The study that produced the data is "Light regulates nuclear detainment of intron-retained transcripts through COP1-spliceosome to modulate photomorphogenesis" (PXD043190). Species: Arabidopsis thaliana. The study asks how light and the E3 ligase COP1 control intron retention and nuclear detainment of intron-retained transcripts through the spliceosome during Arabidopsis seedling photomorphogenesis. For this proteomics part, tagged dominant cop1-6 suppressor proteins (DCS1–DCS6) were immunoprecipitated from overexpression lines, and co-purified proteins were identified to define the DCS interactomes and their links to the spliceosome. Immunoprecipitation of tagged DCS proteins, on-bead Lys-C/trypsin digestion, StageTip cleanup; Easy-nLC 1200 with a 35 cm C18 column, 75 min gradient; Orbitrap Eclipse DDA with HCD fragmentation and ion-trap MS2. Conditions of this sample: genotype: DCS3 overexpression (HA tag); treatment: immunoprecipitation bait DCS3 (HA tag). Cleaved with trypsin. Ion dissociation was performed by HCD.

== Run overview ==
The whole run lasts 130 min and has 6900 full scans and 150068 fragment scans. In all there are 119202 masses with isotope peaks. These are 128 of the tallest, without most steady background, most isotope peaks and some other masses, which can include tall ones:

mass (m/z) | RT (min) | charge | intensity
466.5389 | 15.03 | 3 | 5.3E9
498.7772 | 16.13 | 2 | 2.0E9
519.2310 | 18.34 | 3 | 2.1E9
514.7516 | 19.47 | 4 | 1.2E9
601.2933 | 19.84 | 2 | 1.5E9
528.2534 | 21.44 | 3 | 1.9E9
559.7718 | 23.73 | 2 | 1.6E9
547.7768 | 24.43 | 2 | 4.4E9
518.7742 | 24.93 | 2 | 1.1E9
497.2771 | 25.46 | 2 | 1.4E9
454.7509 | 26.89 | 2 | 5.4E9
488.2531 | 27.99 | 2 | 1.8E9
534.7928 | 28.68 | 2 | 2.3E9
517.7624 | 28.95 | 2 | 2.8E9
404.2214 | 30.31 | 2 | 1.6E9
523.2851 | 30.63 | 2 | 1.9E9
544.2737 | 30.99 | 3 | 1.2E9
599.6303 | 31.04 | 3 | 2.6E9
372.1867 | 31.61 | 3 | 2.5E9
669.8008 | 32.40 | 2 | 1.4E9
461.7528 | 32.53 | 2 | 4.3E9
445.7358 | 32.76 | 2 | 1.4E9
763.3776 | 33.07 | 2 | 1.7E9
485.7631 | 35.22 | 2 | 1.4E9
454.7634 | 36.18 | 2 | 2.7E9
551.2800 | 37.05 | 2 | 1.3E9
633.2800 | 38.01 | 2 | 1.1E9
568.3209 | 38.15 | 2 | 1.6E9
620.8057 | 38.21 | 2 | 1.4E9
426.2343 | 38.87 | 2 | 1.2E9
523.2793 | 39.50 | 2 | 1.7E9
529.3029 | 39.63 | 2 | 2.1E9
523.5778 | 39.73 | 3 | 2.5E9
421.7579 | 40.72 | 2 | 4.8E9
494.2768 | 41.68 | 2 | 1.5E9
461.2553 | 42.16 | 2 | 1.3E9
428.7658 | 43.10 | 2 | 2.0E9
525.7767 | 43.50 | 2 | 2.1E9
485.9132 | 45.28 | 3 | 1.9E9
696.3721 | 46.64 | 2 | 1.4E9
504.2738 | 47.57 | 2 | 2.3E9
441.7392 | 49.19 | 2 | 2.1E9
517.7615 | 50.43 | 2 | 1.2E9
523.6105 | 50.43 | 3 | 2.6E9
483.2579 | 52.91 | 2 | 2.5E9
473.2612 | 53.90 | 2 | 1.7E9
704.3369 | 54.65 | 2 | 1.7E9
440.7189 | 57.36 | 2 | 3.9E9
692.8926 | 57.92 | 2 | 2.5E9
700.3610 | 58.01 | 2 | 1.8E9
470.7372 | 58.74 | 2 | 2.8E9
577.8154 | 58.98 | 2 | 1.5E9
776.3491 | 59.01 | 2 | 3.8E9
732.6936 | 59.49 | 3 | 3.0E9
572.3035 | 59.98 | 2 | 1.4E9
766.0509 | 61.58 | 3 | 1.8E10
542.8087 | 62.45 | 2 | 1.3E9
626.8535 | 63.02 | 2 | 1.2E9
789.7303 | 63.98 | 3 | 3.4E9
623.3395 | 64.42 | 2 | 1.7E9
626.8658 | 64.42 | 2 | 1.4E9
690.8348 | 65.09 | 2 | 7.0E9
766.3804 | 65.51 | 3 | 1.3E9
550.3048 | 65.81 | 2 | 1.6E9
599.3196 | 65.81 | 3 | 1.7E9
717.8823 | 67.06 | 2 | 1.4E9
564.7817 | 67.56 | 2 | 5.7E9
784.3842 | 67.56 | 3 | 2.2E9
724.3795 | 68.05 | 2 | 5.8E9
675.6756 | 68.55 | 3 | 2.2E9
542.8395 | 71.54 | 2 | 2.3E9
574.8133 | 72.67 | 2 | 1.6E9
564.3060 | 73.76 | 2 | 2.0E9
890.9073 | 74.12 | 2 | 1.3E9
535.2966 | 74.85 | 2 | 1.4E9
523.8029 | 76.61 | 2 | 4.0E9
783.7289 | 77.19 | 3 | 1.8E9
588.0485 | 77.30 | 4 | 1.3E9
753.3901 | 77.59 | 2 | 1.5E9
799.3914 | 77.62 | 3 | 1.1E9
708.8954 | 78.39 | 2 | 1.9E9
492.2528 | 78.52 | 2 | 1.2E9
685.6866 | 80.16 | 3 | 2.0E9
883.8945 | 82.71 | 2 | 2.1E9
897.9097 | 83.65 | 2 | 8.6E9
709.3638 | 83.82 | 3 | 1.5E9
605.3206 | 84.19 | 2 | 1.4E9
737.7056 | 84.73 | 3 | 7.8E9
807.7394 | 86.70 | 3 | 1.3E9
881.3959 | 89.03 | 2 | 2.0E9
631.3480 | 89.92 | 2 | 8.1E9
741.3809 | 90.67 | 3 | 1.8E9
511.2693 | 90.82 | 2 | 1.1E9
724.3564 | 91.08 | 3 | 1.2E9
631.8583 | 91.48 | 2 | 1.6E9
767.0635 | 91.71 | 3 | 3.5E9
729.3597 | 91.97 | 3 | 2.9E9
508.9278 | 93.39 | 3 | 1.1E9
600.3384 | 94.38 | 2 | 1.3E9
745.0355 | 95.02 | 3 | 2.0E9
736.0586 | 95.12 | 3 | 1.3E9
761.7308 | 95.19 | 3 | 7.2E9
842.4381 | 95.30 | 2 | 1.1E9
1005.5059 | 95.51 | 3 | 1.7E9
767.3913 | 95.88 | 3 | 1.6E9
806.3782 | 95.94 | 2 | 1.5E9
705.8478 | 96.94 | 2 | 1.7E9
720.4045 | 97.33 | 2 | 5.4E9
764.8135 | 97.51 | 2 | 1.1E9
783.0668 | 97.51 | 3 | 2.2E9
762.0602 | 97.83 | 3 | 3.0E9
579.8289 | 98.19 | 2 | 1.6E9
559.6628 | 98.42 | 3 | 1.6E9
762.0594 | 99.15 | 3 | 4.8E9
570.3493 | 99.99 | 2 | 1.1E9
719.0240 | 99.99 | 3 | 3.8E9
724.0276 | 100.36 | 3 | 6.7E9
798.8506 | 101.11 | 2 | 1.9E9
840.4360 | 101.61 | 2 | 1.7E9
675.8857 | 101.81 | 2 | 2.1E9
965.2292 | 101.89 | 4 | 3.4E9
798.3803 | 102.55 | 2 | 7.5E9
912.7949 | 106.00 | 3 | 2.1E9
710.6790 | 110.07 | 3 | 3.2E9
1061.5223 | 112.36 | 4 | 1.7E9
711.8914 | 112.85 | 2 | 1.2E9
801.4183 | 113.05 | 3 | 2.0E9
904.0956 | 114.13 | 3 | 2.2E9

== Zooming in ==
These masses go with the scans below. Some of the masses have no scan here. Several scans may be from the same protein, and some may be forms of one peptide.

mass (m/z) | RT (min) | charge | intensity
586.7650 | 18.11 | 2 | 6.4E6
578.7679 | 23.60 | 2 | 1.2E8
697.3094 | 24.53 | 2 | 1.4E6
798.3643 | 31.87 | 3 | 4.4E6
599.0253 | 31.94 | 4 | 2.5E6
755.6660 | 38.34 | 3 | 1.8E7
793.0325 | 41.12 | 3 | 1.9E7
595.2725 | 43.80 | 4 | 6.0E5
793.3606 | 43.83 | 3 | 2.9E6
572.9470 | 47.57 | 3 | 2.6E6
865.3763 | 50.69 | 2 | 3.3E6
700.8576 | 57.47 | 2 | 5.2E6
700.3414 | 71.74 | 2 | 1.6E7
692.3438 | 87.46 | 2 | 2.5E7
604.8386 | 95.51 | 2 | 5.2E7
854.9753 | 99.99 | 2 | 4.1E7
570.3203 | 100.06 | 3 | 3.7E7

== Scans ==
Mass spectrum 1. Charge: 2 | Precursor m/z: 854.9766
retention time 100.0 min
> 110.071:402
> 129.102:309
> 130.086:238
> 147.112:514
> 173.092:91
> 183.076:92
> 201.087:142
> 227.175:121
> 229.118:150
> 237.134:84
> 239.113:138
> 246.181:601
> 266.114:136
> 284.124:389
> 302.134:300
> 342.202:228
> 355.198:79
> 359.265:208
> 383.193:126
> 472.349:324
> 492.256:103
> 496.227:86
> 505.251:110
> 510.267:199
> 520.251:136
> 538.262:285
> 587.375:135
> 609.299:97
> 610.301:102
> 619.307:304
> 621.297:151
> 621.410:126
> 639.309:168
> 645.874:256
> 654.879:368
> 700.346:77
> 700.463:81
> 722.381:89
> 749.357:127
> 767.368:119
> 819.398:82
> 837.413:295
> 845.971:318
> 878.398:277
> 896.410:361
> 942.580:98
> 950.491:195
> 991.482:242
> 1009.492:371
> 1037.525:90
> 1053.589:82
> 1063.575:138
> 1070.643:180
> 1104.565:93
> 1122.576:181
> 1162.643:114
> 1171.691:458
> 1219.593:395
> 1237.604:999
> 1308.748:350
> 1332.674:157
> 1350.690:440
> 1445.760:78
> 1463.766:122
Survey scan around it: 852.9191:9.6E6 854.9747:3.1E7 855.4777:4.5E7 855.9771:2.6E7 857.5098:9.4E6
Assignment: EATVHTQELLDLLVK
Estimated probability: 99%
Runners-up: -
Fragment assignments:
> 110.071:402 "imm(H)"
> 129.102:309 "y1-H2O"
> 130.086:238 "y1-NH3"
> 147.112:514 "y1"
> 173.092:91 "a2"
> 183.076:92 "b2-H2O"
> 201.087:142 "b2"
> 227.175:121 "int(LL)"
> 229.118:150 "int(LD)"
> 237.134:84 "int(VH)"
> 239.113:138 "int(HT)"
> 246.181:601 "y2"
> 266.114:136 "n/a"
> 284.124:389 "b3-H2O"
> 302.134:300 "b3"
> 342.202:228 "int(LLD)"
> 355.198:79 "n/a"
> 359.265:208 "y3"
> 383.193:126 "b4-H2O"
> 472.349:324 "y4"
> 492.256:103 "n/a"
> 496.227:86 "n/a"
> 505.251:110 "b9++"
> 510.267:199 "a5"
> 520.251:136 "b5-H2O"
> 538.262:285 "b5"
> 587.375:135 "y5"
> 609.299:97 "n/a"
> 610.301:102 "b11-H2O++"
> 619.307:304 "b11++"
> 621.297:151 "b6-H2O"
> 621.410:126 "n/a"
> 639.309:168 "b6"
> 645.874:256 "y11-H2O++"
> 654.879:368 "y11++"
> 700.346:77 "n/a"
> 700.463:81 "y6"
> 722.381:89 "n/a"
> 749.357:127 "b7-H2O"
> 767.368:119 "b7"
> 819.398:82 "n/a"
> 837.413:295 "n/a"
> 845.971:318 "precursor-H2O++"
> 878.398:277 "b8-H2O"
> 896.410:361 "b8"
> 942.580:98 "y8"
> 950.491:195 "n/a"
> 991.482:242 "b9-H2O"
> 1009.492:371 "b9"
> 1037.525:90 "n/a"
> 1053.589:82 "n/a"
> 1063.575:138 "n/a"
> 1070.643:180 "y9"
> 1104.565:93 "b10-H2O"
> 1122.576:181 "b10"
> 1162.643:114 "n/a"
> 1171.691:458 "y10"
> 1219.593:395 "b11-H2O"
> 1237.604:999 "b11"
> 1308.748:350 "y11"
> 1332.674:157 "b12-H2O"
> 1350.690:440 "b12"
> 1445.760:78 "b13-H2O"
> 1463.766:122 "b13"

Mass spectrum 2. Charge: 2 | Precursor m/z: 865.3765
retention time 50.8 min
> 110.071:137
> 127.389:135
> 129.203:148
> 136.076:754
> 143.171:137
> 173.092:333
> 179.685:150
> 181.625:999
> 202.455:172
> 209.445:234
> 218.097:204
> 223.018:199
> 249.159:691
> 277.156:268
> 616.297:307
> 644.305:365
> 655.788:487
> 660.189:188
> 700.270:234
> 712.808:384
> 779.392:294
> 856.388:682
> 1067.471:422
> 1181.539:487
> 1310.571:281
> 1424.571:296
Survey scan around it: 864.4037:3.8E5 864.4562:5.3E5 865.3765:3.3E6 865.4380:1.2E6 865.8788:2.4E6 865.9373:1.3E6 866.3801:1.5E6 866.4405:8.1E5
Assignment: YLTEHPDPNNENMVG
Estimated probability: 99%
Runners-up: -
Fragment assignments:
> 110.071:137 "imm(H)"
> 127.389:135 "n/a"
> 129.203:148 "n/a"
> 136.076:754 "imm(Y)"
> 143.171:137 "n/a"
> 173.092:333 "n/a"
> 179.685:150 "n/a"
> 181.625:999 "n/a"
> 202.455:172 "n/a"
> 209.445:234 "n/a"
> 218.097:204 "n/a"
> 223.018:199 "n/a"
> 249.159:691 "a2"
> 277.156:268 "b2"
> 616.297:307 "n/a"
> 644.305:365 "b5"
> 655.788:487 "b11++"
> 660.189:188 "n/a"
> 700.270:234 "int(PNNENM)"
> 712.808:384 "b12++"
> 779.392:294 "n/a"
> 856.388:682 "b7"
> 1067.471:422 "b9"
> 1181.539:487 "b10"
> 1310.571:281 "b11"
> 1424.571:296 "n/a"

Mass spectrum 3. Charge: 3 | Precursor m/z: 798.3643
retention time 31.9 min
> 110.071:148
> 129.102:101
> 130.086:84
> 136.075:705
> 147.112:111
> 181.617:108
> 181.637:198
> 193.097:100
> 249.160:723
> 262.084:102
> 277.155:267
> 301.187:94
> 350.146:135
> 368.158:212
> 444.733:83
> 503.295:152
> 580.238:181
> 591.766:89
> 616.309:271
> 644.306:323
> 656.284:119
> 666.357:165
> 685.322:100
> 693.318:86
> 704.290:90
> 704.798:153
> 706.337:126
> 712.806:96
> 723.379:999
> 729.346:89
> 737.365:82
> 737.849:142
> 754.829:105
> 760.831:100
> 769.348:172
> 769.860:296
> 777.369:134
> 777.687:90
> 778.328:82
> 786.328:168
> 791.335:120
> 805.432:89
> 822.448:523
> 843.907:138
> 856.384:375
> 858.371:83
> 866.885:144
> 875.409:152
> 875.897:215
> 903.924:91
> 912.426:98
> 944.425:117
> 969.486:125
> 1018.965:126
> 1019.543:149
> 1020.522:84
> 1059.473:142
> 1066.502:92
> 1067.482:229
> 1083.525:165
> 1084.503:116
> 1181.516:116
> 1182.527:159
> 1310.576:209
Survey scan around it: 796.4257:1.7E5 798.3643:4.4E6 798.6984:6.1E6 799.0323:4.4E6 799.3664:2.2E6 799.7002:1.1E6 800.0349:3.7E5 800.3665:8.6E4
Against scan 2, the neutral mass is about 663.33 Da heavier. The peaks in common include scan 2's b2, b5, b7, b9, b10, b11 and b12++.
Assignment: YLTEHPDPNNENM(ox)VGYNNKK
Estimated probability: 99%
Runners-up: -
Fragment assignments:
> 110.071:148 "imm(H)"
> 129.102:101 "y1-H2O"
> 130.086:84 "y1-NH3"
> 136.075:705 "imm(Y)"
> 147.112:111 "y1"
> 181.617:108 "n/a"
> 181.637:198 "n/a"
> 193.097:100 "n/a"
> 249.160:723 "a2"
> 262.084:102 "int(NM(ox))"
> 277.155:267 "b2"
> 301.187:94 "n/a"
> 350.146:135 "int(HPD)"
> 368.158:212 "int(TEH)"
> 444.733:83 "n/a"
> 503.295:152 "y4"
> 580.238:181 "n/a"
> 591.766:89 "n/a"
> 616.309:271 "a5"
> 644.306:323 "b5"
> 656.284:119 "n/a"
> 666.357:165 "y5"
> 685.322:100 "n/a"
> 693.318:86 "n/a"
> 704.290:90 "b12-NH3++"
> 704.798:153 "b12-NH3++ isotope"
> 706.337:126 "n/a"
> 712.806:96 "b12++"
> 723.379:999 "y6"
> 729.346:89 "n/a"
> 737.365:82 "n/a"
> 737.849:142 "n/a"
> 754.829:105 "n/a"
> 760.831:100 "n/a"
> 769.348:172 "y13++"
> 769.860:296 "n/a"
> 777.369:134 "n/a"
> 777.687:90 "n/a"
> 778.328:82 "n/a"
> 786.328:168 "b13++"
> 791.335:120 "n/a"
> 805.432:89 "y7-NH3"
> 822.448:523 "y7"
> 843.907:138 "n/a"
> 856.384:375 "b7"
> 858.371:83 "n/a"
> 866.885:144 "y15-NH3++"
> 875.409:152 "y15++"
> 875.897:215 "n/a"
> 903.924:91 "n/a"
> 912.426:98 "n/a"
> 944.425:117 "n/a"
> 969.486:125 "y8"
> 1018.965:126 "n/a"
> 1019.543:149 "n/a"
> 1020.522:84 "n/a"
> 1059.473:142 "n/a"
> 1066.502:92 "y9-NH3"
> 1067.482:229 "b9"
> 1083.525:165 "y9"
> 1084.503:116 "n/a"
> 1181.516:116 "b10"
> 1182.527:159 "b10 isotope"
> 1310.576:209 "b11"

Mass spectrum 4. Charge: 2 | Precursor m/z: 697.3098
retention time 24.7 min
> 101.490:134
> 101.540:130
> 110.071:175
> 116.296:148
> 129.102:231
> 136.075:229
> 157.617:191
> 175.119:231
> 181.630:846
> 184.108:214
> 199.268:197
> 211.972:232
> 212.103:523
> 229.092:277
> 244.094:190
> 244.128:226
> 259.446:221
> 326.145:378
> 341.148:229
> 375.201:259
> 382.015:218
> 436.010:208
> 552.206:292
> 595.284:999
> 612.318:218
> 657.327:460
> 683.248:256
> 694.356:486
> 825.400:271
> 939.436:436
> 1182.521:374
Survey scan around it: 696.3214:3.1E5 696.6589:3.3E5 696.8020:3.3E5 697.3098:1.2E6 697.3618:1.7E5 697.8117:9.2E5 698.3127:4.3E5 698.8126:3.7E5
Assignment: PNNENMVGYNNK
Estimated probability: 99%
Runners-up: -
Fragment assignments:
> 101.490:134 "n/a"
> 101.540:130 "n/a"
> 110.071:175 "n/a"
> 116.296:148 "n/a"
> 129.102:231 "y1-H2O"
> 136.075:229 "imm(Y)"
> 157.617:191 "n/a"
> 175.119:231 "n/a"
> 181.630:846 "n/a"
> 184.108:214 "a2"
> 199.268:197 "n/a"
> 211.972:232 "n/a"
> 212.103:523 "b2"
> 229.092:277 "int(NN)"
> 244.094:190 "int(NE)"
> 244.128:226 "y2-NH3"
> 259.446:221 "n/a"
> 326.145:378 "b3"
> 341.148:229 "n/a"
> 375.201:259 "y3"
> 382.015:218 "n/a"
> 436.010:208 "n/a"
> 552.206:292 "b5-NH3"
> 595.284:999 "y5"
> 612.318:218 "n/a"
> 657.327:460 "n/a"
> 683.248:256 "b6-NH3"
> 694.356:486 "y6"
> 825.400:271 "y7"
> 939.436:436 "y8"
> 1182.521:374 "y10"

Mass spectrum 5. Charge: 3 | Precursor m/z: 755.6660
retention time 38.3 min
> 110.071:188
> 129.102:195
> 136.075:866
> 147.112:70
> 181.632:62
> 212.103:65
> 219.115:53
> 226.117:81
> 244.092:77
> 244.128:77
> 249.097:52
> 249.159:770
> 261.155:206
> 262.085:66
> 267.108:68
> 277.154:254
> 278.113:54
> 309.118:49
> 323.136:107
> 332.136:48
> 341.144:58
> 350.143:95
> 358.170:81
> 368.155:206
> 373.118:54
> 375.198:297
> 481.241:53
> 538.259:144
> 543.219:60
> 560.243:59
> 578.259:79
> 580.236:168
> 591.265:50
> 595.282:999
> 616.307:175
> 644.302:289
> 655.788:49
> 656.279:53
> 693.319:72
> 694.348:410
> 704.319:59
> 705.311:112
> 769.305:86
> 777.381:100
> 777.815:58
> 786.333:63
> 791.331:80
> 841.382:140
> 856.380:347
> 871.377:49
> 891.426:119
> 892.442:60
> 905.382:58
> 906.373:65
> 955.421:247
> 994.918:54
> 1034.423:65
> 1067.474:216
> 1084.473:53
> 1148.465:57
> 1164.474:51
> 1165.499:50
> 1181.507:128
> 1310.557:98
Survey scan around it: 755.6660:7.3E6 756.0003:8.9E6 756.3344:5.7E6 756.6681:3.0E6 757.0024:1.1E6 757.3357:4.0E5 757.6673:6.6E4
Relative to scan 3, the neutral mass is about 128.09 Da lighter. Recurring here: scan 3's b2, b5, b7, b9, b10, b11, b13++ and y1. Shifted by that mass: that scan's y4 to 375.198 (y3 here), y5 to 538.259 (y4 here), y6 to 595.282 (y5 here), y7 to 694.348 (y6 here), y8 to 841.382 (y7 here).
Assignment: YLTEHPDPNNENM(ox)VGYNNK
Estimated probability: 99%
Runners-up: -
Fragment assignments:
> 110.071:188 "imm(H)"
> 129.102:195 "y1-H2O"
> 136.075:866 "imm(Y)"
> 147.112:70 "y1"
> 181.632:62 "n/a"
> 212.103:65 "int(PN)"
> 219.115:53 "n/a"
> 226.117:81 "n/a"
> 244.092:77 "int(NE)"
> 244.128:77 "y2-NH3"
> 249.097:52 "int(EH-H2O)"
> 249.159:770 "a2"
> 261.155:206 "y2"
> 262.085:66 "int(NM(ox))"
> 267.108:68 "int(EH)"
> 277.154:254 "b2"
> 278.113:54 "int(YN)"
> 309.118:49 "n/a"
> 323.136:107 "n/a"
> 332.136:48 "n/a"
> 341.144:58 "n/a"
> 350.143:95 "int(HPD)"
> 358.170:81 "y3-NH3"
> 368.155:206 "int(TEH)"
> 373.118:54 "n/a"
> 375.198:297 "y3"
> 481.241:53 "int(LTEH)"
> 538.259:144 "y4"
> 543.219:60 "n/a"
> 560.243:59 "n/a"
> 578.259:79 "y5-NH3"
> 580.236:168 "n/a"
> 591.265:50 "b10++"
> 595.282:999 "y5"
> 616.307:175 "a5"
> 644.302:289 "b5"
> 655.788:49 "b11++"
> 656.279:53 "n/a"
> 693.319:72 "n/a"
> 694.348:410 "y6"
> 704.319:59 "n/a"
> 705.311:112 "y12++"
> 769.305:86 "n/a"
> 777.381:100 "y7-CH4SO"
> 777.815:58 "b13-NH3++"
> 786.333:63 "b13++"
> 791.331:80 "n/a"
> 841.382:140 "y7"
> 856.380:347 "b7"
> 871.377:49 "n/a"
> 891.426:119 "y8-CH4SO"
> 892.442:60 "n/a"
> 905.382:58 "n/a"
> 906.373:65 "n/a"
> 955.421:247 "y8"
> 994.918:54 "y17++"
> 1034.423:65 "n/a"
> 1067.474:216 "b9"
> 1084.473:53 "y9"
> 1148.465:57 "n/a"
> 1164.474:51 "n/a"
> 1165.499:50 "n/a"
> 1181.507:128 "b10"
> 1310.557:98 "b11"

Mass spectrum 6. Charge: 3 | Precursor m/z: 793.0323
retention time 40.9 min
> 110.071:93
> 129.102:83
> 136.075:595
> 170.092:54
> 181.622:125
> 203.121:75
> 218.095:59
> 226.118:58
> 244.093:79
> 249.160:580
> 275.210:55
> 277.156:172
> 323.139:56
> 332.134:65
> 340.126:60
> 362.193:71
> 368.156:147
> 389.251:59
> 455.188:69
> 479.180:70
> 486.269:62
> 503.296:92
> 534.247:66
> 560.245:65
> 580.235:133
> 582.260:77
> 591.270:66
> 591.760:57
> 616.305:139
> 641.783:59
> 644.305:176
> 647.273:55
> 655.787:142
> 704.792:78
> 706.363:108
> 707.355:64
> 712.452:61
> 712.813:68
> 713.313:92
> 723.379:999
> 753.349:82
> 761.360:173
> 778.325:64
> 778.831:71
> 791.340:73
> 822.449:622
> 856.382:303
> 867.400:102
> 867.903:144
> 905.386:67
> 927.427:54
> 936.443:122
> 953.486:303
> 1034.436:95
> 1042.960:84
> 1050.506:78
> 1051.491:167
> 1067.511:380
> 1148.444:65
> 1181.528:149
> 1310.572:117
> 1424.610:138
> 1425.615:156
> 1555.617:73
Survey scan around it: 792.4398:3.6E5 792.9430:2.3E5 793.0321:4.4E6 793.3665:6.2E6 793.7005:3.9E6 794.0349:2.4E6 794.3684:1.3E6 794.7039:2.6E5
Against scan 3, the neutral mass is about 16.00 Da lighter. Recurring here: that scan's b5, b7, b10, b11, b12++, y4, y6 and y7. Moved by the same mass, divided by the ion's charge: that scan's b13++ to 778.325, y8 to 953.486, y13++ to 761.360, y15++ to 867.400.
Assignment: YLTEHPDPNNENMVGYNNKK
Estimated probability: 99%
Runners-up: -
Fragment assignments:
> 110.071:93 "imm(H)"
> 129.102:83 "y1-H2O"
> 136.075:595 "imm(Y)"
> 170.092:54 "n/a"
> 181.622:125 "n/a"
> 203.121:75 "n/a"
> 218.095:59 "n/a"
> 226.118:58 "n/a"
> 244.093:79 "int(NE)"
> 249.160:580 "a2"
> 275.210:55 "y2"
> 277.156:172 "b2"
> 323.139:56 "n/a"
> 332.134:65 "n/a"
> 340.126:60 "n/a"
> 362.193:71 "y6++"
> 368.156:147 "int(TEH)"
> 389.251:59 "y3"
> 455.188:69 "int(PNNE)"
> 479.180:70 "n/a"
> 486.269:62 "y4-NH3"
> 503.296:92 "y4"
> 534.247:66 "b9++"
> 560.245:65 "n/a"
> 580.235:133 "n/a"
> 582.260:77 "b10-H2O++"
> 591.270:66 "b10++"
> 591.760:57 "n/a"
> 616.305:139 "n/a"
> 641.783:59 "n/a"
> 644.305:176 "b5"
> 647.273:55 "b11-NH3++"
> 655.787:142 "b11++"
> 704.792:78 "n/a"
> 706.363:108 "y6-NH3"
> 707.355:64 "n/a"
> 712.452:61 "n/a"
> 712.813:68 "b12++"
> 713.313:92 "b12++ isotope"
> 723.379:999 "y6"
> 753.349:82 "n/a"
> 761.360:173 "y13++"
> 778.325:64 "b13++"
> 778.831:71 "b13++ isotope"
> 791.340:73 "n/a"
> 822.449:622 "y7"
> 856.382:303 "b7"
> 867.400:102 "y15++"
> 867.903:144 "y15++ isotope"
> 905.386:67 "n/a"
> 927.427:54 "y16-NH3++"
> 936.443:122 "n/a"
> 953.486:303 "y8"
> 1034.436:95 "n/a"
> 1042.960:84 "b18-H2O++"
> 1050.506:78 "y9-NH3"
> 1051.491:167 "n/a"
> 1067.511:380 "n/a"
> 1148.444:65 "n/a"
> 1181.528:149 "b10"
> 1310.572:117 "b11"
> 1424.610:138 "b12"
> 1425.615:156 "b12 isotope"
> 1555.617:73 "n/a"

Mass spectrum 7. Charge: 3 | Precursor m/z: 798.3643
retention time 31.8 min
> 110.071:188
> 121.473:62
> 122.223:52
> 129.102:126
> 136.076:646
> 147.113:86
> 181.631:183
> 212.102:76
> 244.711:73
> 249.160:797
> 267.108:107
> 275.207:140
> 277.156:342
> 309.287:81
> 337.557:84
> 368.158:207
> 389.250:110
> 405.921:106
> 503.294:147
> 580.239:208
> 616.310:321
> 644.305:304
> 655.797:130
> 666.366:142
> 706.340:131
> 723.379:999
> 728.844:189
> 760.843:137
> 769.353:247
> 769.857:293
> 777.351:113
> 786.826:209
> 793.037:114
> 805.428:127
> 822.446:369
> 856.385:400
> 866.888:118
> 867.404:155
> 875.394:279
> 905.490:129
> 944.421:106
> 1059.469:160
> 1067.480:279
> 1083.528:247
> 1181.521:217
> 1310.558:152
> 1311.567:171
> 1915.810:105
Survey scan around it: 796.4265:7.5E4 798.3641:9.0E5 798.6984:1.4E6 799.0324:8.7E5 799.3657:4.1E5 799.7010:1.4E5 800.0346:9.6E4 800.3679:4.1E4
The same precursor as scan 3 and at about the same time. Shared peaks include that scan's y1, y4, y5, y6, y7, y9, y13++ and y15++.
Assignment: YLTEHPDPNNENM(ox)VGYNNKK
Estimated probability: 99%
Runners-up: -
Fragment assignments:
> 110.071:188 "imm(H)"
> 121.473:62 "n/a"
> 122.223:52 "n/a"
> 129.102:126 "y1-H2O"
> 136.076:646 "imm(Y)"
> 147.113:86 "y1"
> 181.631:183 "n/a"
> 212.102:76 "int(PN)"
> 244.711:73 "n/a"
> 249.160:797 "a2"
> 267.108:107 "int(EH)"
> 275.207:140 "y2"
> 277.156:342 "b2"
> 309.287:81 "n/a"
> 337.557:84 "n/a"
> 368.158:207 "int(TEH)"
> 389.250:110 "y3"
> 405.921:106 "n/a"
> 503.294:147 "y4"
> 580.239:208 "n/a"
> 616.310:321 "a5"
> 644.305:304 "b5"
> 655.797:130 "n/a"
> 666.366:142 "y5"
> 706.340:131 "n/a"
> 723.379:999 "y6"
> 728.844:189 "n/a"
> 760.843:137 "y13-NH3++"
> 769.353:247 "y13++"
> 769.857:293 "y13++ isotope"
> 777.351:113 "n/a"
> 786.826:209 "n/a"
> 793.037:114 "n/a"
> 805.428:127 "y7-NH3"
> 822.446:369 "y7"
> 856.385:400 "b7"
> 866.888:118 "y15-NH3++"
> 867.404:155 "n/a"
> 875.394:279 "y15++"
> 905.490:129 "y8-CH4SO"
> 944.421:106 "n/a"
> 1059.469:160 "n/a"
> 1067.480:279 "b9"
> 1083.528:247 "y9"
> 1181.521:217 "b10"
> 1310.558:152 "b11"
> 1311.567:171 "b11 isotope"
> 1915.810:105 "n/a"

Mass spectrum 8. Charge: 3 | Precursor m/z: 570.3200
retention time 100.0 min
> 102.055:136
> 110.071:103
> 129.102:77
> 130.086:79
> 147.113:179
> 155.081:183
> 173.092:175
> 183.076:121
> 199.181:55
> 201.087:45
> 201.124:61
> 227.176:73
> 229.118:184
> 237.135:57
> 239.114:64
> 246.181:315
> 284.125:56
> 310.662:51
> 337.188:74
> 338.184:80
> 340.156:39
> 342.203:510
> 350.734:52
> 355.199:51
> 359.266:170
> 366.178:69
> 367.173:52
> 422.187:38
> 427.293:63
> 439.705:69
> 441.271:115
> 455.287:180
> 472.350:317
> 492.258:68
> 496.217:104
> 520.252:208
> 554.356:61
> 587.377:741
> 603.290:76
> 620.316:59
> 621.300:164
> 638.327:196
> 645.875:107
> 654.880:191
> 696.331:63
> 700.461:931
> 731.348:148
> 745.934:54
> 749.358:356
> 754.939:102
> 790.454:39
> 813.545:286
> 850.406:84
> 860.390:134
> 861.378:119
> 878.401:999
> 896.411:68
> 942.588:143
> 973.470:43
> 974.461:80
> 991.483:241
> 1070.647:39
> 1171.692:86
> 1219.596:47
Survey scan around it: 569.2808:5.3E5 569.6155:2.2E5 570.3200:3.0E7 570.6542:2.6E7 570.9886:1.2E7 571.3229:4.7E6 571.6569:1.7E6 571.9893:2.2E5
The same neutral mass as scan 1, in a different charge state and at about the same time. The peaks in common include scan 1's y3, y4, y5, y6, y8, y9, y10 and y11++.
Assignment: EATVHTQELLDLLVK
Estimated probability: 99%
Runners-up: -
Fragment assignments:
> 102.055:136 "a1"
> 110.071:103 "imm(H)"
> 129.102:77 "y1-H2O"
> 130.086:79 "y1-NH3"
> 147.113:179 "y1"
> 155.081:183 "n/a"
> 173.092:175 "a2"
> 183.076:121 "b2-H2O"
> 199.181:55 "int(LL-CO)"
> 201.087:45 "b2"
> 201.124:61 "int(TV)"
> 227.176:73 "int(LL)"
> 229.118:184 "int(LD)"
> 237.135:57 "int(VH)"
> 239.114:64 "int(HT)"
> 246.181:315 "y2"
> 284.125:56 "b3-H2O"
> 310.662:51 "n/a"
> 337.188:74 "n/a"
> 338.184:80 "int(TVH)"
> 340.156:39 "n/a"
> 342.203:510 "int(LLD)"
> 350.734:52 "y6++"
> 355.199:51 "n/a"
> 359.266:170 "y3"
> 366.178:69 "n/a"
> 367.173:52 "int(HTQ)"
> 422.187:38 "n/a"
> 427.293:63 "n/a"
> 439.705:69 "b8-H2O++"
> 441.271:115 "int(DLLV)"
> 455.287:180 "int(LLDL)"
> 472.350:317 "y4"
> 492.258:68 "n/a"
> 496.217:104 "int(HTQE)"
> 520.252:208 "b5-H2O"
> 554.356:61 "n/a"
> 587.377:741 "y5"
> 603.290:76 "n/a"
> 620.316:59 "n/a"
> 621.300:164 "b6-H2O"
> 638.327:196 "n/a"
> 645.875:107 "y11-H2O++"
> 654.880:191 "y11++"
> 696.331:63 "n/a"
> 700.461:931 "y6"
> 731.348:148 "n/a"
> 745.934:54 "y13-H2O++"
> 749.358:356 "b7-H2O"
> 754.939:102 "y13++"
> 790.454:39 "y14++"
> 813.545:286 "y7"
> 850.406:84 "n/a"
> 860.390:134 "n/a"
> 861.378:119 "n/a"
> 878.401:999 "b8-H2O"
> 896.411:68 "b8"
> 942.588:143 "y8"
> 973.470:43 "n/a"
> 974.461:80 "n/a"
> 991.483:241 "b9-H2O"
> 1070.647:39 "y9"
> 1171.692:86 "y10"
> 1219.596:47 "b11-H2O"

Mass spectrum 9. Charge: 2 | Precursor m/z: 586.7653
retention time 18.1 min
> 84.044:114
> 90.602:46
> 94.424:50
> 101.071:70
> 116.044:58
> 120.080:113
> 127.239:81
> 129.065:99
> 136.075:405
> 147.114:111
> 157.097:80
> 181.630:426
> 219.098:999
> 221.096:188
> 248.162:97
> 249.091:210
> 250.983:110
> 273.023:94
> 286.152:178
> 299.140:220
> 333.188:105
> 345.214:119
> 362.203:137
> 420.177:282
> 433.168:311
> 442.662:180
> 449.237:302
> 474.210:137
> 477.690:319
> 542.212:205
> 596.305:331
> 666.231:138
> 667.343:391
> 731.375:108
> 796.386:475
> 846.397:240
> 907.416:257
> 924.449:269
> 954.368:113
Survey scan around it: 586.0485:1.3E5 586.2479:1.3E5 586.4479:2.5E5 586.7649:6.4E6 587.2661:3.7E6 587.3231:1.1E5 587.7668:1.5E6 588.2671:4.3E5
Assignment: M(ox)TQEAFSNTK
Estimated probability: 99%
Runners-up: -
Fragment assignments:
> 84.044:114 "imm(E-H2O)"
> 90.602:46 "n/a"
> 94.424:50 "n/a"
> 101.071:70 "imm(Q)"
> 116.044:58 "n/a"
> 120.080:113 "imm(F)"
> 127.239:81 "n/a"
> 129.065:99 "n/a"
> 136.075:405 "n/a"
> 147.114:111 "y1"
> 157.097:80 "n/a"
> 181.630:426 "n/a"
> 219.098:999 "n/a"
> 221.096:188 "a2"
> 248.162:97 "y2"
> 249.091:210 "b2"
> 250.983:110 "n/a"
> 273.023:94 "n/a"
> 286.152:178 "n/a"
> 299.140:220 "n/a"
> 333.188:105 "n/a"
> 345.214:119 "n/a"
> 362.203:137 "y3"
> 420.177:282 "n/a"
> 433.168:311 "n/a"
> 442.662:180 "n/a"
> 449.237:302 "y4"
> 474.210:137 "n/a"
> 477.690:319 "n/a"
> 542.212:205 "n/a"
> 596.305:331 "y5"
> 666.231:138 "n/a"
> 667.343:391 "y6"
> 731.375:108 "n/a"
> 796.386:475 "y7"
> 846.397:240 "n/a"
> 907.416:257 "y8-NH3"
> 924.449:269 "y8"
> 954.368:113 "n/a"

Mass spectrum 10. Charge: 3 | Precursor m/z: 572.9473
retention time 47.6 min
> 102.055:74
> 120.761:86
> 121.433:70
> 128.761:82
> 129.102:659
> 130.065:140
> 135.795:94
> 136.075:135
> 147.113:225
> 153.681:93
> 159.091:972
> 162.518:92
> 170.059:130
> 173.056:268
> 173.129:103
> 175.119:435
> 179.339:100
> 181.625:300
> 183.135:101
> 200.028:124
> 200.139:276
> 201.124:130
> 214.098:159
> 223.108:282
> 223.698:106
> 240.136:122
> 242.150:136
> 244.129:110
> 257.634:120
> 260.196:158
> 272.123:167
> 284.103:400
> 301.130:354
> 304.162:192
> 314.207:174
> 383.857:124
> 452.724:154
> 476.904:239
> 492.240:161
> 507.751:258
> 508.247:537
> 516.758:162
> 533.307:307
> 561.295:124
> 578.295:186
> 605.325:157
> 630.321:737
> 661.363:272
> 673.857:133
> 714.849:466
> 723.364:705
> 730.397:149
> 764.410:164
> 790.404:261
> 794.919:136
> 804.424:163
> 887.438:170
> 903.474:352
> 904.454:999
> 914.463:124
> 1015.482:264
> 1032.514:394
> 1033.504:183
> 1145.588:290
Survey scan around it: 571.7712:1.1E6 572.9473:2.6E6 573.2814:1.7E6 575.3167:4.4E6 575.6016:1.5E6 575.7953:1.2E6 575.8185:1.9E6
Assignment: DGVWNLQNEQTKER
Estimated probability: 99%
Runners-up: -
Fragment assignments:
> 102.055:74 "imm(E)"
> 120.761:86 "n/a"
> 121.433:70 "n/a"
> 128.761:82 "n/a"
> 129.102:659 "n/a"
> 130.065:140 "n/a"
> 135.795:94 "n/a"
> 136.075:135 "n/a"
> 147.113:225 "n/a"
> 153.681:93 "n/a"
> 159.091:972 "imm(W)"
> 162.518:92 "n/a"
> 170.059:130 "n/a"
> 173.056:268 "b2"
> 173.129:103 "n/a"
> 175.119:435 "y1"
> 179.339:100 "n/a"
> 181.625:300 "n/a"
> 183.135:101 "n/a"
> 200.028:124 "n/a"
> 200.139:276 "n/a"
> 201.124:130 "n/a"
> 214.098:159 "n/a"
> 223.108:282 "n/a"
> 223.698:106 "n/a"
> 240.136:122 "n/a"
> 242.150:136 "int(LQ)"
> 244.129:110 "a3"
> 257.634:120 "n/a"
> 260.196:158 "n/a"
> 272.123:167 "b3"
> 284.103:400 "n/a"
> 301.130:354 "int(WN)"
> 304.162:192 "y2"
> 314.207:174 "n/a"
> 383.857:124 "n/a"
> 452.724:154 "y7++"
> 476.904:239 "n/a"
> 492.240:161 "n/a"
> 507.751:258 "y8-H2O++"
> 508.247:537 "y8-NH3++"
> 516.758:162 "y8++"
> 533.307:307 "y4"
> 561.295:124 "n/a"
> 578.295:186 "n/a"
> 605.325:157 "n/a"
> 630.321:737 "y10++"
> 661.363:272 "y5"
> 673.857:133 "n/a"
> 714.849:466 "y11-NH3++"
> 723.364:705 "y11++"
> 730.397:149 "n/a"
> 764.410:164 "n/a"
> 790.404:261 "y6"
> 794.919:136 "n/a"
> 804.424:163 "n/a"
> 887.438:170 "y7-NH3"
> 903.474:352 "n/a"
> 904.454:999 "y7"
> 914.463:124 "n/a"
> 1015.482:264 "y8-NH3"
> 1032.514:394 "y8"
> 1033.504:183 "n/a"
> 1145.588:290 "y9"

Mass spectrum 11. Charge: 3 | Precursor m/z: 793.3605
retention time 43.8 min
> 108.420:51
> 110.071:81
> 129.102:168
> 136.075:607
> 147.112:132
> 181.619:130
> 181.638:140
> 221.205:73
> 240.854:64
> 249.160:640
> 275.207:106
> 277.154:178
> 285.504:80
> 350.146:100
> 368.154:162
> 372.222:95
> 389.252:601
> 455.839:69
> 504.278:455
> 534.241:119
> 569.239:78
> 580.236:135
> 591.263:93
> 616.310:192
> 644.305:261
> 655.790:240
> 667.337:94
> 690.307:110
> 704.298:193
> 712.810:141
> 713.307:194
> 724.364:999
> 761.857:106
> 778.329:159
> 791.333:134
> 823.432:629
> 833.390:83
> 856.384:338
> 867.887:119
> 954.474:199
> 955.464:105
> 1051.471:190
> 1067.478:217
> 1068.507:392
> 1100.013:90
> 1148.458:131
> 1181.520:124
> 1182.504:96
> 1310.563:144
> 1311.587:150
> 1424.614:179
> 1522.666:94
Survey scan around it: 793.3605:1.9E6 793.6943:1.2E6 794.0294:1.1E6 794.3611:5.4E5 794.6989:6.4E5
Compared with scan 6, the neutral mass is about 0.98 Da heavier. Recurring here: scan 6's b10++, b11, b11++, b12, b12++, b13++, y2 and y3. Shifted by that mass, divided by the ion's charge: scan 6's y4 to 504.278, y6 to 724.364, y7 to 823.432, y8 to 954.474, y13++ to 761.857.
Assignment: YLTEHPDPNNENMVGYN(deam)NKK
Estimated probability: 90%
Runners-up: -
Fragment assignments:
> 108.420:51 "n/a"
> 110.071:81 "imm(H)"
> 129.102:168 "y1-H2O"
> 136.075:607 "imm(Y)"
> 147.112:132 "y1"
> 181.619:130 "n/a"
> 181.638:140 "n/a"
> 221.205:73 "n/a"
> 240.854:64 "n/a"
> 249.160:640 "a2"
> 275.207:106 "y2"
> 277.154:178 "b2"
> 285.504:80 "n/a"
> 350.146:100 "int(HPD)"
> 368.154:162 "int(TEH)"
> 372.222:95 "y3-NH3"
> 389.252:601 "y3"
> 455.839:69 "n/a"
> 504.278:455 "y4"
> 534.241:119 "b9++"
> 569.239:78 "n/a"
> 580.236:135 "n/a"
> 591.263:93 "b10++"
> 616.310:192 "a5"
> 644.305:261 "b5"
> 655.790:240 "b11++"
> 667.337:94 "y5"
> 690.307:110 "n/a"
> 704.298:193 "b12-NH3++"
> 712.810:141 "b12++"
> 713.307:194 "b12++ isotope"
> 724.364:999 "y6"
> 761.857:106 "y13++"
> 778.329:159 "b13++"
> 791.333:134 "n/a"
> 823.432:629 "y7"
> 833.390:83 "n/a"
> 856.384:338 "b7"
> 867.887:119 "y15++"
> 954.474:199 "y8"
> 955.464:105 "n/a"
> 1051.471:190 "y18++"
> 1067.478:217 "b9"
> 1068.507:392 "y9"
> 1100.013:90 "n/a"
> 1148.458:131 "n/a"
> 1181.520:124 "b10"
> 1182.504:96 "n/a"
> 1310.563:144 "b11"
> 1311.587:150 "y11"
> 1424.614:179 "b12"
> 1522.666:94 "n/a"

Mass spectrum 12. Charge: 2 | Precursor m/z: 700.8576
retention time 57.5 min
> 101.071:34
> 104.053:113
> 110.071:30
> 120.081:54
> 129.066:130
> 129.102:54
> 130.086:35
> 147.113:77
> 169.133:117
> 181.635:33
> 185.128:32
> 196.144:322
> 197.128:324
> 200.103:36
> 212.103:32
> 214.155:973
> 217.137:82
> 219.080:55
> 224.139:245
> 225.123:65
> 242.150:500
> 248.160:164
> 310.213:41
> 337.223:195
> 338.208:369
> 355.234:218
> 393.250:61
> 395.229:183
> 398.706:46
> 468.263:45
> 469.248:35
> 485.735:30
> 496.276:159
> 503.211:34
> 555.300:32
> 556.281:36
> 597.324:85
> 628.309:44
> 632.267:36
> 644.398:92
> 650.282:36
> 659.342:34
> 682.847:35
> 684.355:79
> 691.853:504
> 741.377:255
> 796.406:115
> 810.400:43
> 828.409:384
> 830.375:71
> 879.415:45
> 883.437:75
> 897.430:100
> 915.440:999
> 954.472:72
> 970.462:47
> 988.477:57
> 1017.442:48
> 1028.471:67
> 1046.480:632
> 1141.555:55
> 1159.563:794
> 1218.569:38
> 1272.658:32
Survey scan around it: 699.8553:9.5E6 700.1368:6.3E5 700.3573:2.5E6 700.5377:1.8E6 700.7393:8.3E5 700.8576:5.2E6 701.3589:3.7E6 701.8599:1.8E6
Assignment: QILMSSGSTTFTK
Estimated probability: 99%
Runners-up: -
Fragment assignments:
> 101.071:34 "a1"
> 104.053:113 "imm(M)"
> 110.071:30 "n/a"
> 120.081:54 "imm(F)"
> 129.066:130 "n/a"
> 129.102:54 "y1-H2O"
> 130.086:35 "y1-NH3"
> 147.113:77 "y1"
> 169.133:117 "n/a"
> 181.635:33 "n/a"
> 185.128:32 "n/a"
> 196.144:322 "n/a"
> 197.128:324 "n/a"
> 200.103:36 "n/a"
> 212.103:32 "n/a"
> 214.155:973 "a2"
> 217.137:82 "n/a"
> 219.080:55 "int(MS)"
> 224.139:245 "b2-H2O"
> 225.123:65 "b2-NH3"
> 242.150:500 "b2"
> 248.160:164 "y2"
> 310.213:41 "n/a"
> 337.223:195 "b3-H2O"
> 338.208:369 "b3-NH3"
> 355.234:218 "b3"
> 393.250:61 "n/a"
> 395.229:183 "y3"
> 398.706:46 "n/a"
> 468.263:45 "b4-H2O"
> 469.248:35 "b4-NH3"
> 485.735:30 "n/a"
> 496.276:159 "y4"
> 503.211:34 "n/a"
> 555.300:32 "b5-H2O"
> 556.281:36 "b5-NH3"
> 597.324:85 "y5"
> 628.309:44 "y12-NH3++"
> 632.267:36 "n/a"
> 644.398:92 "n/a"
> 650.282:36 "n/a"
> 659.342:34 "n/a"
> 682.847:35 "n/a"
> 684.355:79 "y6"
> 691.853:504 "precursor-H2O++"
> 741.377:255 "y7"
> 796.406:115 "n/a"
> 810.400:43 "y8-H2O"
> 828.409:384 "y8"
> 830.375:71 "n/a"
> 879.415:45 "n/a"
> 883.437:75 "n/a"
> 897.430:100 "y9-H2O"
> 915.440:999 "y9"
> 954.472:72 "n/a"
> 970.462:47 "n/a"
> 988.477:57 "b10-H2O"
> 1017.442:48 "n/a"
> 1028.471:67 "y10-H2O"
> 1046.480:632 "y10"
> 1141.555:55 "y11-H2O"
> 1159.563:794 "y11"
> 1218.569:38 "n/a"
> 1272.658:32 "y12"

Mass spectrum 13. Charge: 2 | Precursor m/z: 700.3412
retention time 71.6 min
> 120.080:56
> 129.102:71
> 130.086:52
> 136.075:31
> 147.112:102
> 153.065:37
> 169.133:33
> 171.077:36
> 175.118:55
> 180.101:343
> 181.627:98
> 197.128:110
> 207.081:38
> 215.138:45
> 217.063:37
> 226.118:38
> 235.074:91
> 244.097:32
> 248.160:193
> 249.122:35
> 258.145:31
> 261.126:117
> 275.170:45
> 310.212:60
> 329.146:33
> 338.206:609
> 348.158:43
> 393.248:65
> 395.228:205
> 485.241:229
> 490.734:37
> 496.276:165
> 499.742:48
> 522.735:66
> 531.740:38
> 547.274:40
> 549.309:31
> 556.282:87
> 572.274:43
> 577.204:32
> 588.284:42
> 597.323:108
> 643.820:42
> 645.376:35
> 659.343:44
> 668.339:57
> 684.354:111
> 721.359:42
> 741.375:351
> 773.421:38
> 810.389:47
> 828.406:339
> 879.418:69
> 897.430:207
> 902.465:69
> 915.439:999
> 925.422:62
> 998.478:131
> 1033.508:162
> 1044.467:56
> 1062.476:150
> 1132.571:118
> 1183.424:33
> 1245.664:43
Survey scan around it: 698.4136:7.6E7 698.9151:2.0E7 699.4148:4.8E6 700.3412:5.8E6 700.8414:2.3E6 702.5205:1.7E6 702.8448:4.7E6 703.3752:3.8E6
Compared with scan 12, the neutral mass is about 1.03 Da lighter. The peaks in common include that scan's y2, y3, y4, y5, y6, y7, y8 and y9.
Assignment: (pyro)-QILM(ox)SSGSTTFTK
Estimated probability: 99%
Runners-up: -
Fragment assignments:
> 120.080:56 "imm(F)"
> 129.102:71 "y1-H2O"
> 130.086:52 "y1-NH3"
> 136.075:31 "n/a"
> 147.112:102 "y1"
> 153.065:37 "n/a"
> 169.133:33 "n/a"
> 171.077:36 "n/a"
> 175.118:55 "n/a"
> 180.101:343 "n/a"
> 181.627:98 "n/a"
> 197.128:110 "a2"
> 207.081:38 "int(M(ox)S-CO)"
> 215.138:45 "n/a"
> 217.063:37 "int(M(ox)S-H2O)"
> 226.118:38 "n/a"
> 235.074:91 "int(M(ox)S)"
> 244.097:32 "n/a"
> 248.160:193 "y2"
> 249.122:35 "int(TF)"
> 258.145:31 "n/a"
> 261.126:117 "n/a"
> 275.170:45 "n/a"
> 310.212:60 "a3"
> 329.146:33 "n/a"
> 338.206:609 "b3"
> 348.158:43 "int(LM(ox)S)"
> 393.248:65 "n/a"
> 395.228:205 "y3"
> 485.241:229 "b4"
> 490.734:37 "n/a"
> 496.276:165 "y4"
> 499.742:48 "y10-CH4SO++"
> 522.735:66 "y10-H2O++"
> 531.740:38 "y10++"
> 547.274:40 "n/a"
> 549.309:31 "n/a"
> 556.282:87 "y11-CH4SO++"
> 572.274:43 "b5"
> 577.204:32 "n/a"
> 588.284:42 "y11++"
> 597.323:108 "y5"
> 643.820:42 "n/a"
> 645.376:35 "n/a"
> 659.343:44 "n/a"
> 668.339:57 "precursor-CH4SO++"
> 684.354:111 "y6"
> 721.359:42 "n/a"
> 741.375:351 "y7"
> 773.421:38 "n/a"
> 810.389:47 "y8-H2O"
> 828.406:339 "y8"
> 879.418:69 "n/a"
> 897.430:207 "y9-H2O"
> 902.465:69 "n/a"
> 915.439:999 "y9"
> 925.422:62 "n/a"
> 998.478:131 "y10-CH4SO"
> 1033.508:162 "n/a"
> 1044.467:56 "y10-H2O"
> 1062.476:150 "y10"
> 1132.571:118 "n/a"
> 1183.424:33 "n/a"
> 1245.664:43 "n/a"
Probably mixed in: LM(ox)EYGNMLVMEQENVKR (3+), giving y1 175.118, b2 261.126, y6 773.421, y7 902.465, y8 1033.508, y9 1132.571, y10 1245.664

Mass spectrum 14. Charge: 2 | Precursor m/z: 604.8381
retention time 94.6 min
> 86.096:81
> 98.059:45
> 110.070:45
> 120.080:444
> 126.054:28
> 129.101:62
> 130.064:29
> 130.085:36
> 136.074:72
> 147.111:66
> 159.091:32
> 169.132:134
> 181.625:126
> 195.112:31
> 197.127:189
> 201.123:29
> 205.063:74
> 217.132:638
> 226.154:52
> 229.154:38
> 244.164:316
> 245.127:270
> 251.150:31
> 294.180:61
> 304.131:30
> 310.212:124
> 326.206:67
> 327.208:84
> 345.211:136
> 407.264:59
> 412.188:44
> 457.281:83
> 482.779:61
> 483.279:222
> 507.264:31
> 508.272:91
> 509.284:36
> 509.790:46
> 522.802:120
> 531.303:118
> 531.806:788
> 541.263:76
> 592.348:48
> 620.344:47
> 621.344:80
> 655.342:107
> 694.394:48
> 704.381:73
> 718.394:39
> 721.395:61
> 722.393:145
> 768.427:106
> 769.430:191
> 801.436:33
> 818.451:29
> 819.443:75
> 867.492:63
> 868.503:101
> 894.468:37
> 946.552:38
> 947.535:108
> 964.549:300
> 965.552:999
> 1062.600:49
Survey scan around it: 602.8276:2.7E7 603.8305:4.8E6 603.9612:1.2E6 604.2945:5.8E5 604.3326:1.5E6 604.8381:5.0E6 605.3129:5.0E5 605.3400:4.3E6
Assignment: FPPVIFYTPK
Estimated probability: 99%
Runners-up: -
Fragment assignments:
> 86.096:81 "imm(L/I)"
> 98.059:45 "n/a"
> 110.070:45 "n/a"
> 120.080:444 "imm(F)"
> 126.054:28 "n/a"
> 129.101:62 "y1-H2O"
> 130.064:29 "n/a"
> 130.085:36 "y1-NH3"
> 136.074:72 "imm(Y)"
> 147.111:66 "y1"
> 159.091:32 "n/a"
> 169.132:134 "int(PV-CO)"
> 181.625:126 "n/a"
> 195.112:31 "int(PP)"
> 197.127:189 "int(PV)"
> 201.123:29 "n/a"
> 205.063:74 "n/a"
> 217.132:638 "a2"
> 226.154:52 "y2-H2O"
> 229.154:38 "n/a"
> 244.164:316 "y2"
> 245.127:270 "b2"
> 251.150:31 "n/a"
> 294.180:61 "int(PPV)"
> 304.131:30 "n/a"
> 310.212:124 "int(PVI)"
> 326.206:67 "n/a"
> 327.208:84 "n/a"
> 345.211:136 "y3"
> 407.264:59 "int(PPVI)"
> 412.188:44 "n/a"
> 457.281:83 "int(PVIF)"
> 482.779:61 "y8++"
> 483.279:222 "n/a"
> 507.264:31 "n/a"
> 508.272:91 "y4"
> 509.284:36 "n/a"
> 509.790:46 "n/a"
> 522.802:120 "n/a"
> 531.303:118 "y9++"
> 531.806:788 "n/a"
> 541.263:76 "n/a"
> 592.348:48 "n/a"
> 620.344:47 "int(PVIFY)"
> 621.344:80 "n/a"
> 655.342:107 "y5"
> 694.394:48 "n/a"
> 704.381:73 "n/a"
> 718.394:39 "n/a"
> 721.395:61 "n/a"
> 722.393:145 "n/a"
> 768.427:106 "y6"
> 769.430:191 "n/a"
> 801.436:33 "n/a"
> 818.451:29 "n/a"
> 819.443:75 "n/a"
> 867.492:63 "y7"
> 868.503:101 "n/a"
> 894.468:37 "n/a"
> 946.552:38 "n/a"
> 947.535:108 "n/a"
> 964.549:300 "y8"
> 965.552:999 "n/a"
> 1062.600:49 "n/a"

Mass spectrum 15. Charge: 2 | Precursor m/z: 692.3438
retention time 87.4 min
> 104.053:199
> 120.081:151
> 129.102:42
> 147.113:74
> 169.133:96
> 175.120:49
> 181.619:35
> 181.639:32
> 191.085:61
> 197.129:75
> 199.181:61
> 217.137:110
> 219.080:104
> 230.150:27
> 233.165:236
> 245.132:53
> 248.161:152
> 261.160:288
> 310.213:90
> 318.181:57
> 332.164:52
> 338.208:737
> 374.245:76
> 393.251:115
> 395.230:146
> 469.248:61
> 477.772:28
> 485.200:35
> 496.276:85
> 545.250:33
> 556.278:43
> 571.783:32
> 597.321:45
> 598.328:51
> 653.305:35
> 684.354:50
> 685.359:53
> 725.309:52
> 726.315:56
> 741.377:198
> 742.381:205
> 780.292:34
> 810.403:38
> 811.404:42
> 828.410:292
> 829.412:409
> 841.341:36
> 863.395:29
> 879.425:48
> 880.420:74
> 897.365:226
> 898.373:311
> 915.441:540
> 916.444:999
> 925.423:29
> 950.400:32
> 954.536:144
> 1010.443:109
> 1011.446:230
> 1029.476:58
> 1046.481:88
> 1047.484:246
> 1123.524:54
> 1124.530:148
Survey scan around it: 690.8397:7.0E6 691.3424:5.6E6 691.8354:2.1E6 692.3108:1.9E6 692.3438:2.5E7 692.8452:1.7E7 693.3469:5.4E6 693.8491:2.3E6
Against scan 13, the neutral mass is about 15.99 Da lighter. The peaks in common include scan 13's y2, y3, y4, y5, y6, y7, y8 and y9. Moved by the same mass: scan 13's b4 to 469.248, b5 to 556.278, y10 to 1046.481.
Assignment: (pyro)-QILMSSGSTTFTK
Estimated probability: 99%
Runners-up: -
Fragment assignments:
> 104.053:199 "imm(M)"
> 120.081:151 "imm(F)"
> 129.102:42 "y1-H2O"
> 147.113:74 "y1"
> 169.133:96 "n/a"
> 175.120:49 "n/a"
> 181.619:35 "n/a"
> 181.639:32 "n/a"
> 191.085:61 "n/a"
> 197.129:75 "a2"
> 199.181:61 "n/a"
> 217.137:110 "n/a"
> 219.080:104 "n/a"
> 230.150:27 "y2-H2O"
> 233.165:236 "n/a"
> 245.132:53 "n/a"
> 248.161:152 "y2"
> 261.160:288 "n/a"
> 310.213:90 "a3"
> 318.181:57 "n/a"
> 332.164:52 "int(LMS)"
> 338.208:737 "b3"
> 374.245:76 "n/a"
> 393.251:115 "n/a"
> 395.230:146 "y3"
> 469.248:61 "b4"
> 477.772:28 "n/a"
> 485.200:35 "n/a"
> 496.276:85 "y4"
> 545.250:33 "n/a"
> 556.278:43 "b5"
> 571.783:32 "n/a"
> 597.321:45 "y5"
> 598.328:51 "n/a"
> 653.305:35 "n/a"
> 684.354:50 "y6"
> 685.359:53 "n/a"
> 725.309:52 "n/a"
> 726.315:56 "n/a"
> 741.377:198 "y7"
> 742.381:205 "n/a"
> 780.292:34 "n/a"
> 810.403:38 "y8-H2O"
> 811.404:42 "n/a"
> 828.410:292 "y8"
> 829.412:409 "n/a"
> 841.341:36 "n/a"
> 863.395:29 "n/a"
> 879.425:48 "n/a"
> 880.420:74 "n/a"
> 897.365:226 "n/a"
> 898.373:311 "n/a"
> 915.441:540 "y9"
> 916.444:999 "n/a"
> 925.423:29 "n/a"
> 950.400:32 "n/a"
> 954.536:144 "n/a"
> 1010.443:109 "n/a"
> 1011.446:230 "n/a"
> 1029.476:58 "n/a"
> 1046.481:88 "y10"
> 1047.484:246 "n/a"
> 1123.524:54 "n/a"
> 1124.530:148 "n/a"

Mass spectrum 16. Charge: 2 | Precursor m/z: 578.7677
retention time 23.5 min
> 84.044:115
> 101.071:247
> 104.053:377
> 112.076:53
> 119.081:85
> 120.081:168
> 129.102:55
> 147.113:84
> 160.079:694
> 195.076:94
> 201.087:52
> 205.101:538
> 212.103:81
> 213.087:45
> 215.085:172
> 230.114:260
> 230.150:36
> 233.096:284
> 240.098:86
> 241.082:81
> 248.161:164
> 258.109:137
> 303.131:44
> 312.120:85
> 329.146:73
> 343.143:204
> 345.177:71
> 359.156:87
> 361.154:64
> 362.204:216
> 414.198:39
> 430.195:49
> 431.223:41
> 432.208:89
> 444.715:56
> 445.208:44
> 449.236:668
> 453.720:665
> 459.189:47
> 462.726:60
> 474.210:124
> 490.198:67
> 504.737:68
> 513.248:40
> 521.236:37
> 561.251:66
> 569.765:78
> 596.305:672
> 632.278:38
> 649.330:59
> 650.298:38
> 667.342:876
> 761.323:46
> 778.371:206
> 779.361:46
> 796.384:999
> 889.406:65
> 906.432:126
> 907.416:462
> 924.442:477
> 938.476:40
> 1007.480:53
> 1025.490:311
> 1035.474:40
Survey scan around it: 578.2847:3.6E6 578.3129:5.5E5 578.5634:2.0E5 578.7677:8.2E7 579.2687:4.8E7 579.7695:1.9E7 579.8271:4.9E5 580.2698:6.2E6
Against scan 9, this peptide measures about 16.00 Da lighter. Shared peaks include scan 9's y1, y2, y3, y4, y5, y6, y7 and y8. Shifted by that mass: that scan's b2 to 233.096.
Assignment: MTQEAFSNTK
Estimated probability: 99%
Runners-up: -
Fragment assignments:
> 84.044:115 "imm(E-H2O)"
> 101.071:247 "imm(Q)"
> 104.053:377 "imm(M)"
> 112.076:53 "n/a"
> 119.081:85 "n/a"
> 120.081:168 "imm(F)"
> 129.102:55 "y1-H2O"
> 147.113:84 "y1"
> 160.079:694 "n/a"
> 195.076:94 "n/a"
> 201.087:52 "int(EA)"
> 205.101:538 "a2"
> 212.103:81 "int(TQ-H2O)"
> 213.087:45 "n/a"
> 215.085:172 "b2-H2O"
> 230.114:260 "int(TQ)"
> 230.150:36 "y2-H2O"
> 233.096:284 "b2"
> 240.098:86 "int(QE-H2O)"
> 241.082:81 "n/a"
> 248.161:164 "y2"
> 258.109:137 "int(QE)"
> 303.131:44 "int(SNT)"
> 312.120:85 "n/a"
> 329.146:73 "int(QEA)"
> 343.143:204 "b3-H2O"
> 345.177:71 "y3-NH3"
> 359.156:87 "int(TQE)"
> 361.154:64 "b3"
> 362.204:216 "y3"
> 414.198:39 "n/a"
> 430.195:49 "int(TQEA)"
> 431.223:41 "y4-H2O"
> 432.208:89 "y4-NH3"
> 444.715:56 "n/a"
> 445.208:44 "n/a"
> 449.236:668 "y4"
> 453.720:665 "y8-H2O++"
> 459.189:47 "n/a"
> 462.726:60 "y8++"
> 474.210:124 "n/a"
> 490.198:67 "b4"
> 504.737:68 "y9-NH3++"
> 513.248:40 "y9++"
> 521.236:37 "n/a"
> 561.251:66 "n/a"
> 569.765:78 "precursor-H2O++"
> 596.305:672 "y5"
> 632.278:38 "n/a"
> 649.330:59 "y6-H2O"
> 650.298:38 "n/a"
> 667.342:876 "y6"
> 761.323:46 "n/a"
> 778.371:206 "y7-H2O"
> 779.361:46 "y7-NH3"
> 796.384:999 "y7"
> 889.406:65 "n/a"
> 906.432:126 "y8-H2O"
> 907.416:462 "y8-NH3"
> 924.442:477 "y8"
> 938.476:40 "n/a"
> 1007.480:53 "y9-H2O"
> 1025.490:311 "y9"
> 1035.474:40 "n/a"

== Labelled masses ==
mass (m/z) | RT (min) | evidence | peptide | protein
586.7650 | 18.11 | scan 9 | M(ox)TQEAFSNTK | PRP8A
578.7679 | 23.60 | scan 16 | MTQEAFSNTK | PRP8A
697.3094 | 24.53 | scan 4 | PNNENMVGYNNK | PRP8A (or a close relative)
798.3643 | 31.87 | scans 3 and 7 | YLTEHPDPNNENM(ox)VGYNNKK | PRP8A
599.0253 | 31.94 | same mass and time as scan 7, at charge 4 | YLTEHPDPNNENM(ox)VGYNNKK | PRP8A
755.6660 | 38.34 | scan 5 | YLTEHPDPNNENM(ox)VGYNNK | PRP8A
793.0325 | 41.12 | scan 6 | YLTEHPDPNNENMVGYNNKK | PRP8A
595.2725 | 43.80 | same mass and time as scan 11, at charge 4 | YLTEHPDPNNENMVGYN(deam)NKK | PRP8A
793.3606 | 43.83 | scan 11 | YLTEHPDPNNENMVGYN(deam)NKK | PRP8A
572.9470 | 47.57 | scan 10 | DGVWNLQNEQTKER | PRP8A (or a close relative)
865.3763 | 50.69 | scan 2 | YLTEHPDPNNENMVG | PRP8A
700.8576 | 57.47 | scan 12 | QILMSSGSTTFTK | PRP8A (or a close relative)
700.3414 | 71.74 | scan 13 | (pyro)-QILM(ox)SSGSTTFTK | PRP8A (or a close relative)
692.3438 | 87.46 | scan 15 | (pyro)-QILMSSGSTTFTK | PRP8A (or a close relative)
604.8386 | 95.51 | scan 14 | FPPVIFYTPK | PRP8A (or a close relative)
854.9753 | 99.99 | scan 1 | EATVHTQELLDLLVK | PRP8A (or a close relative)
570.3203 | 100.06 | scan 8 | EATVHTQELLDLLVK | PRP8A (or a close relative)

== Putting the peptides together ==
- Scans 1, 2, 3, 4, 5, 6, 7, 8, 9, 10, 11, 12, 13, 14, 15 and 16: 9 peptides of Pre-mRNA-processing-splicing factor 8A (PRP8A, Q9SSD2). These scans cover residues 1136-1155, 1225-1248, 1270-1282, 1300-1314 and 1335-1344 of its 2359 residues. 5 of the peptides could also come from a close relative.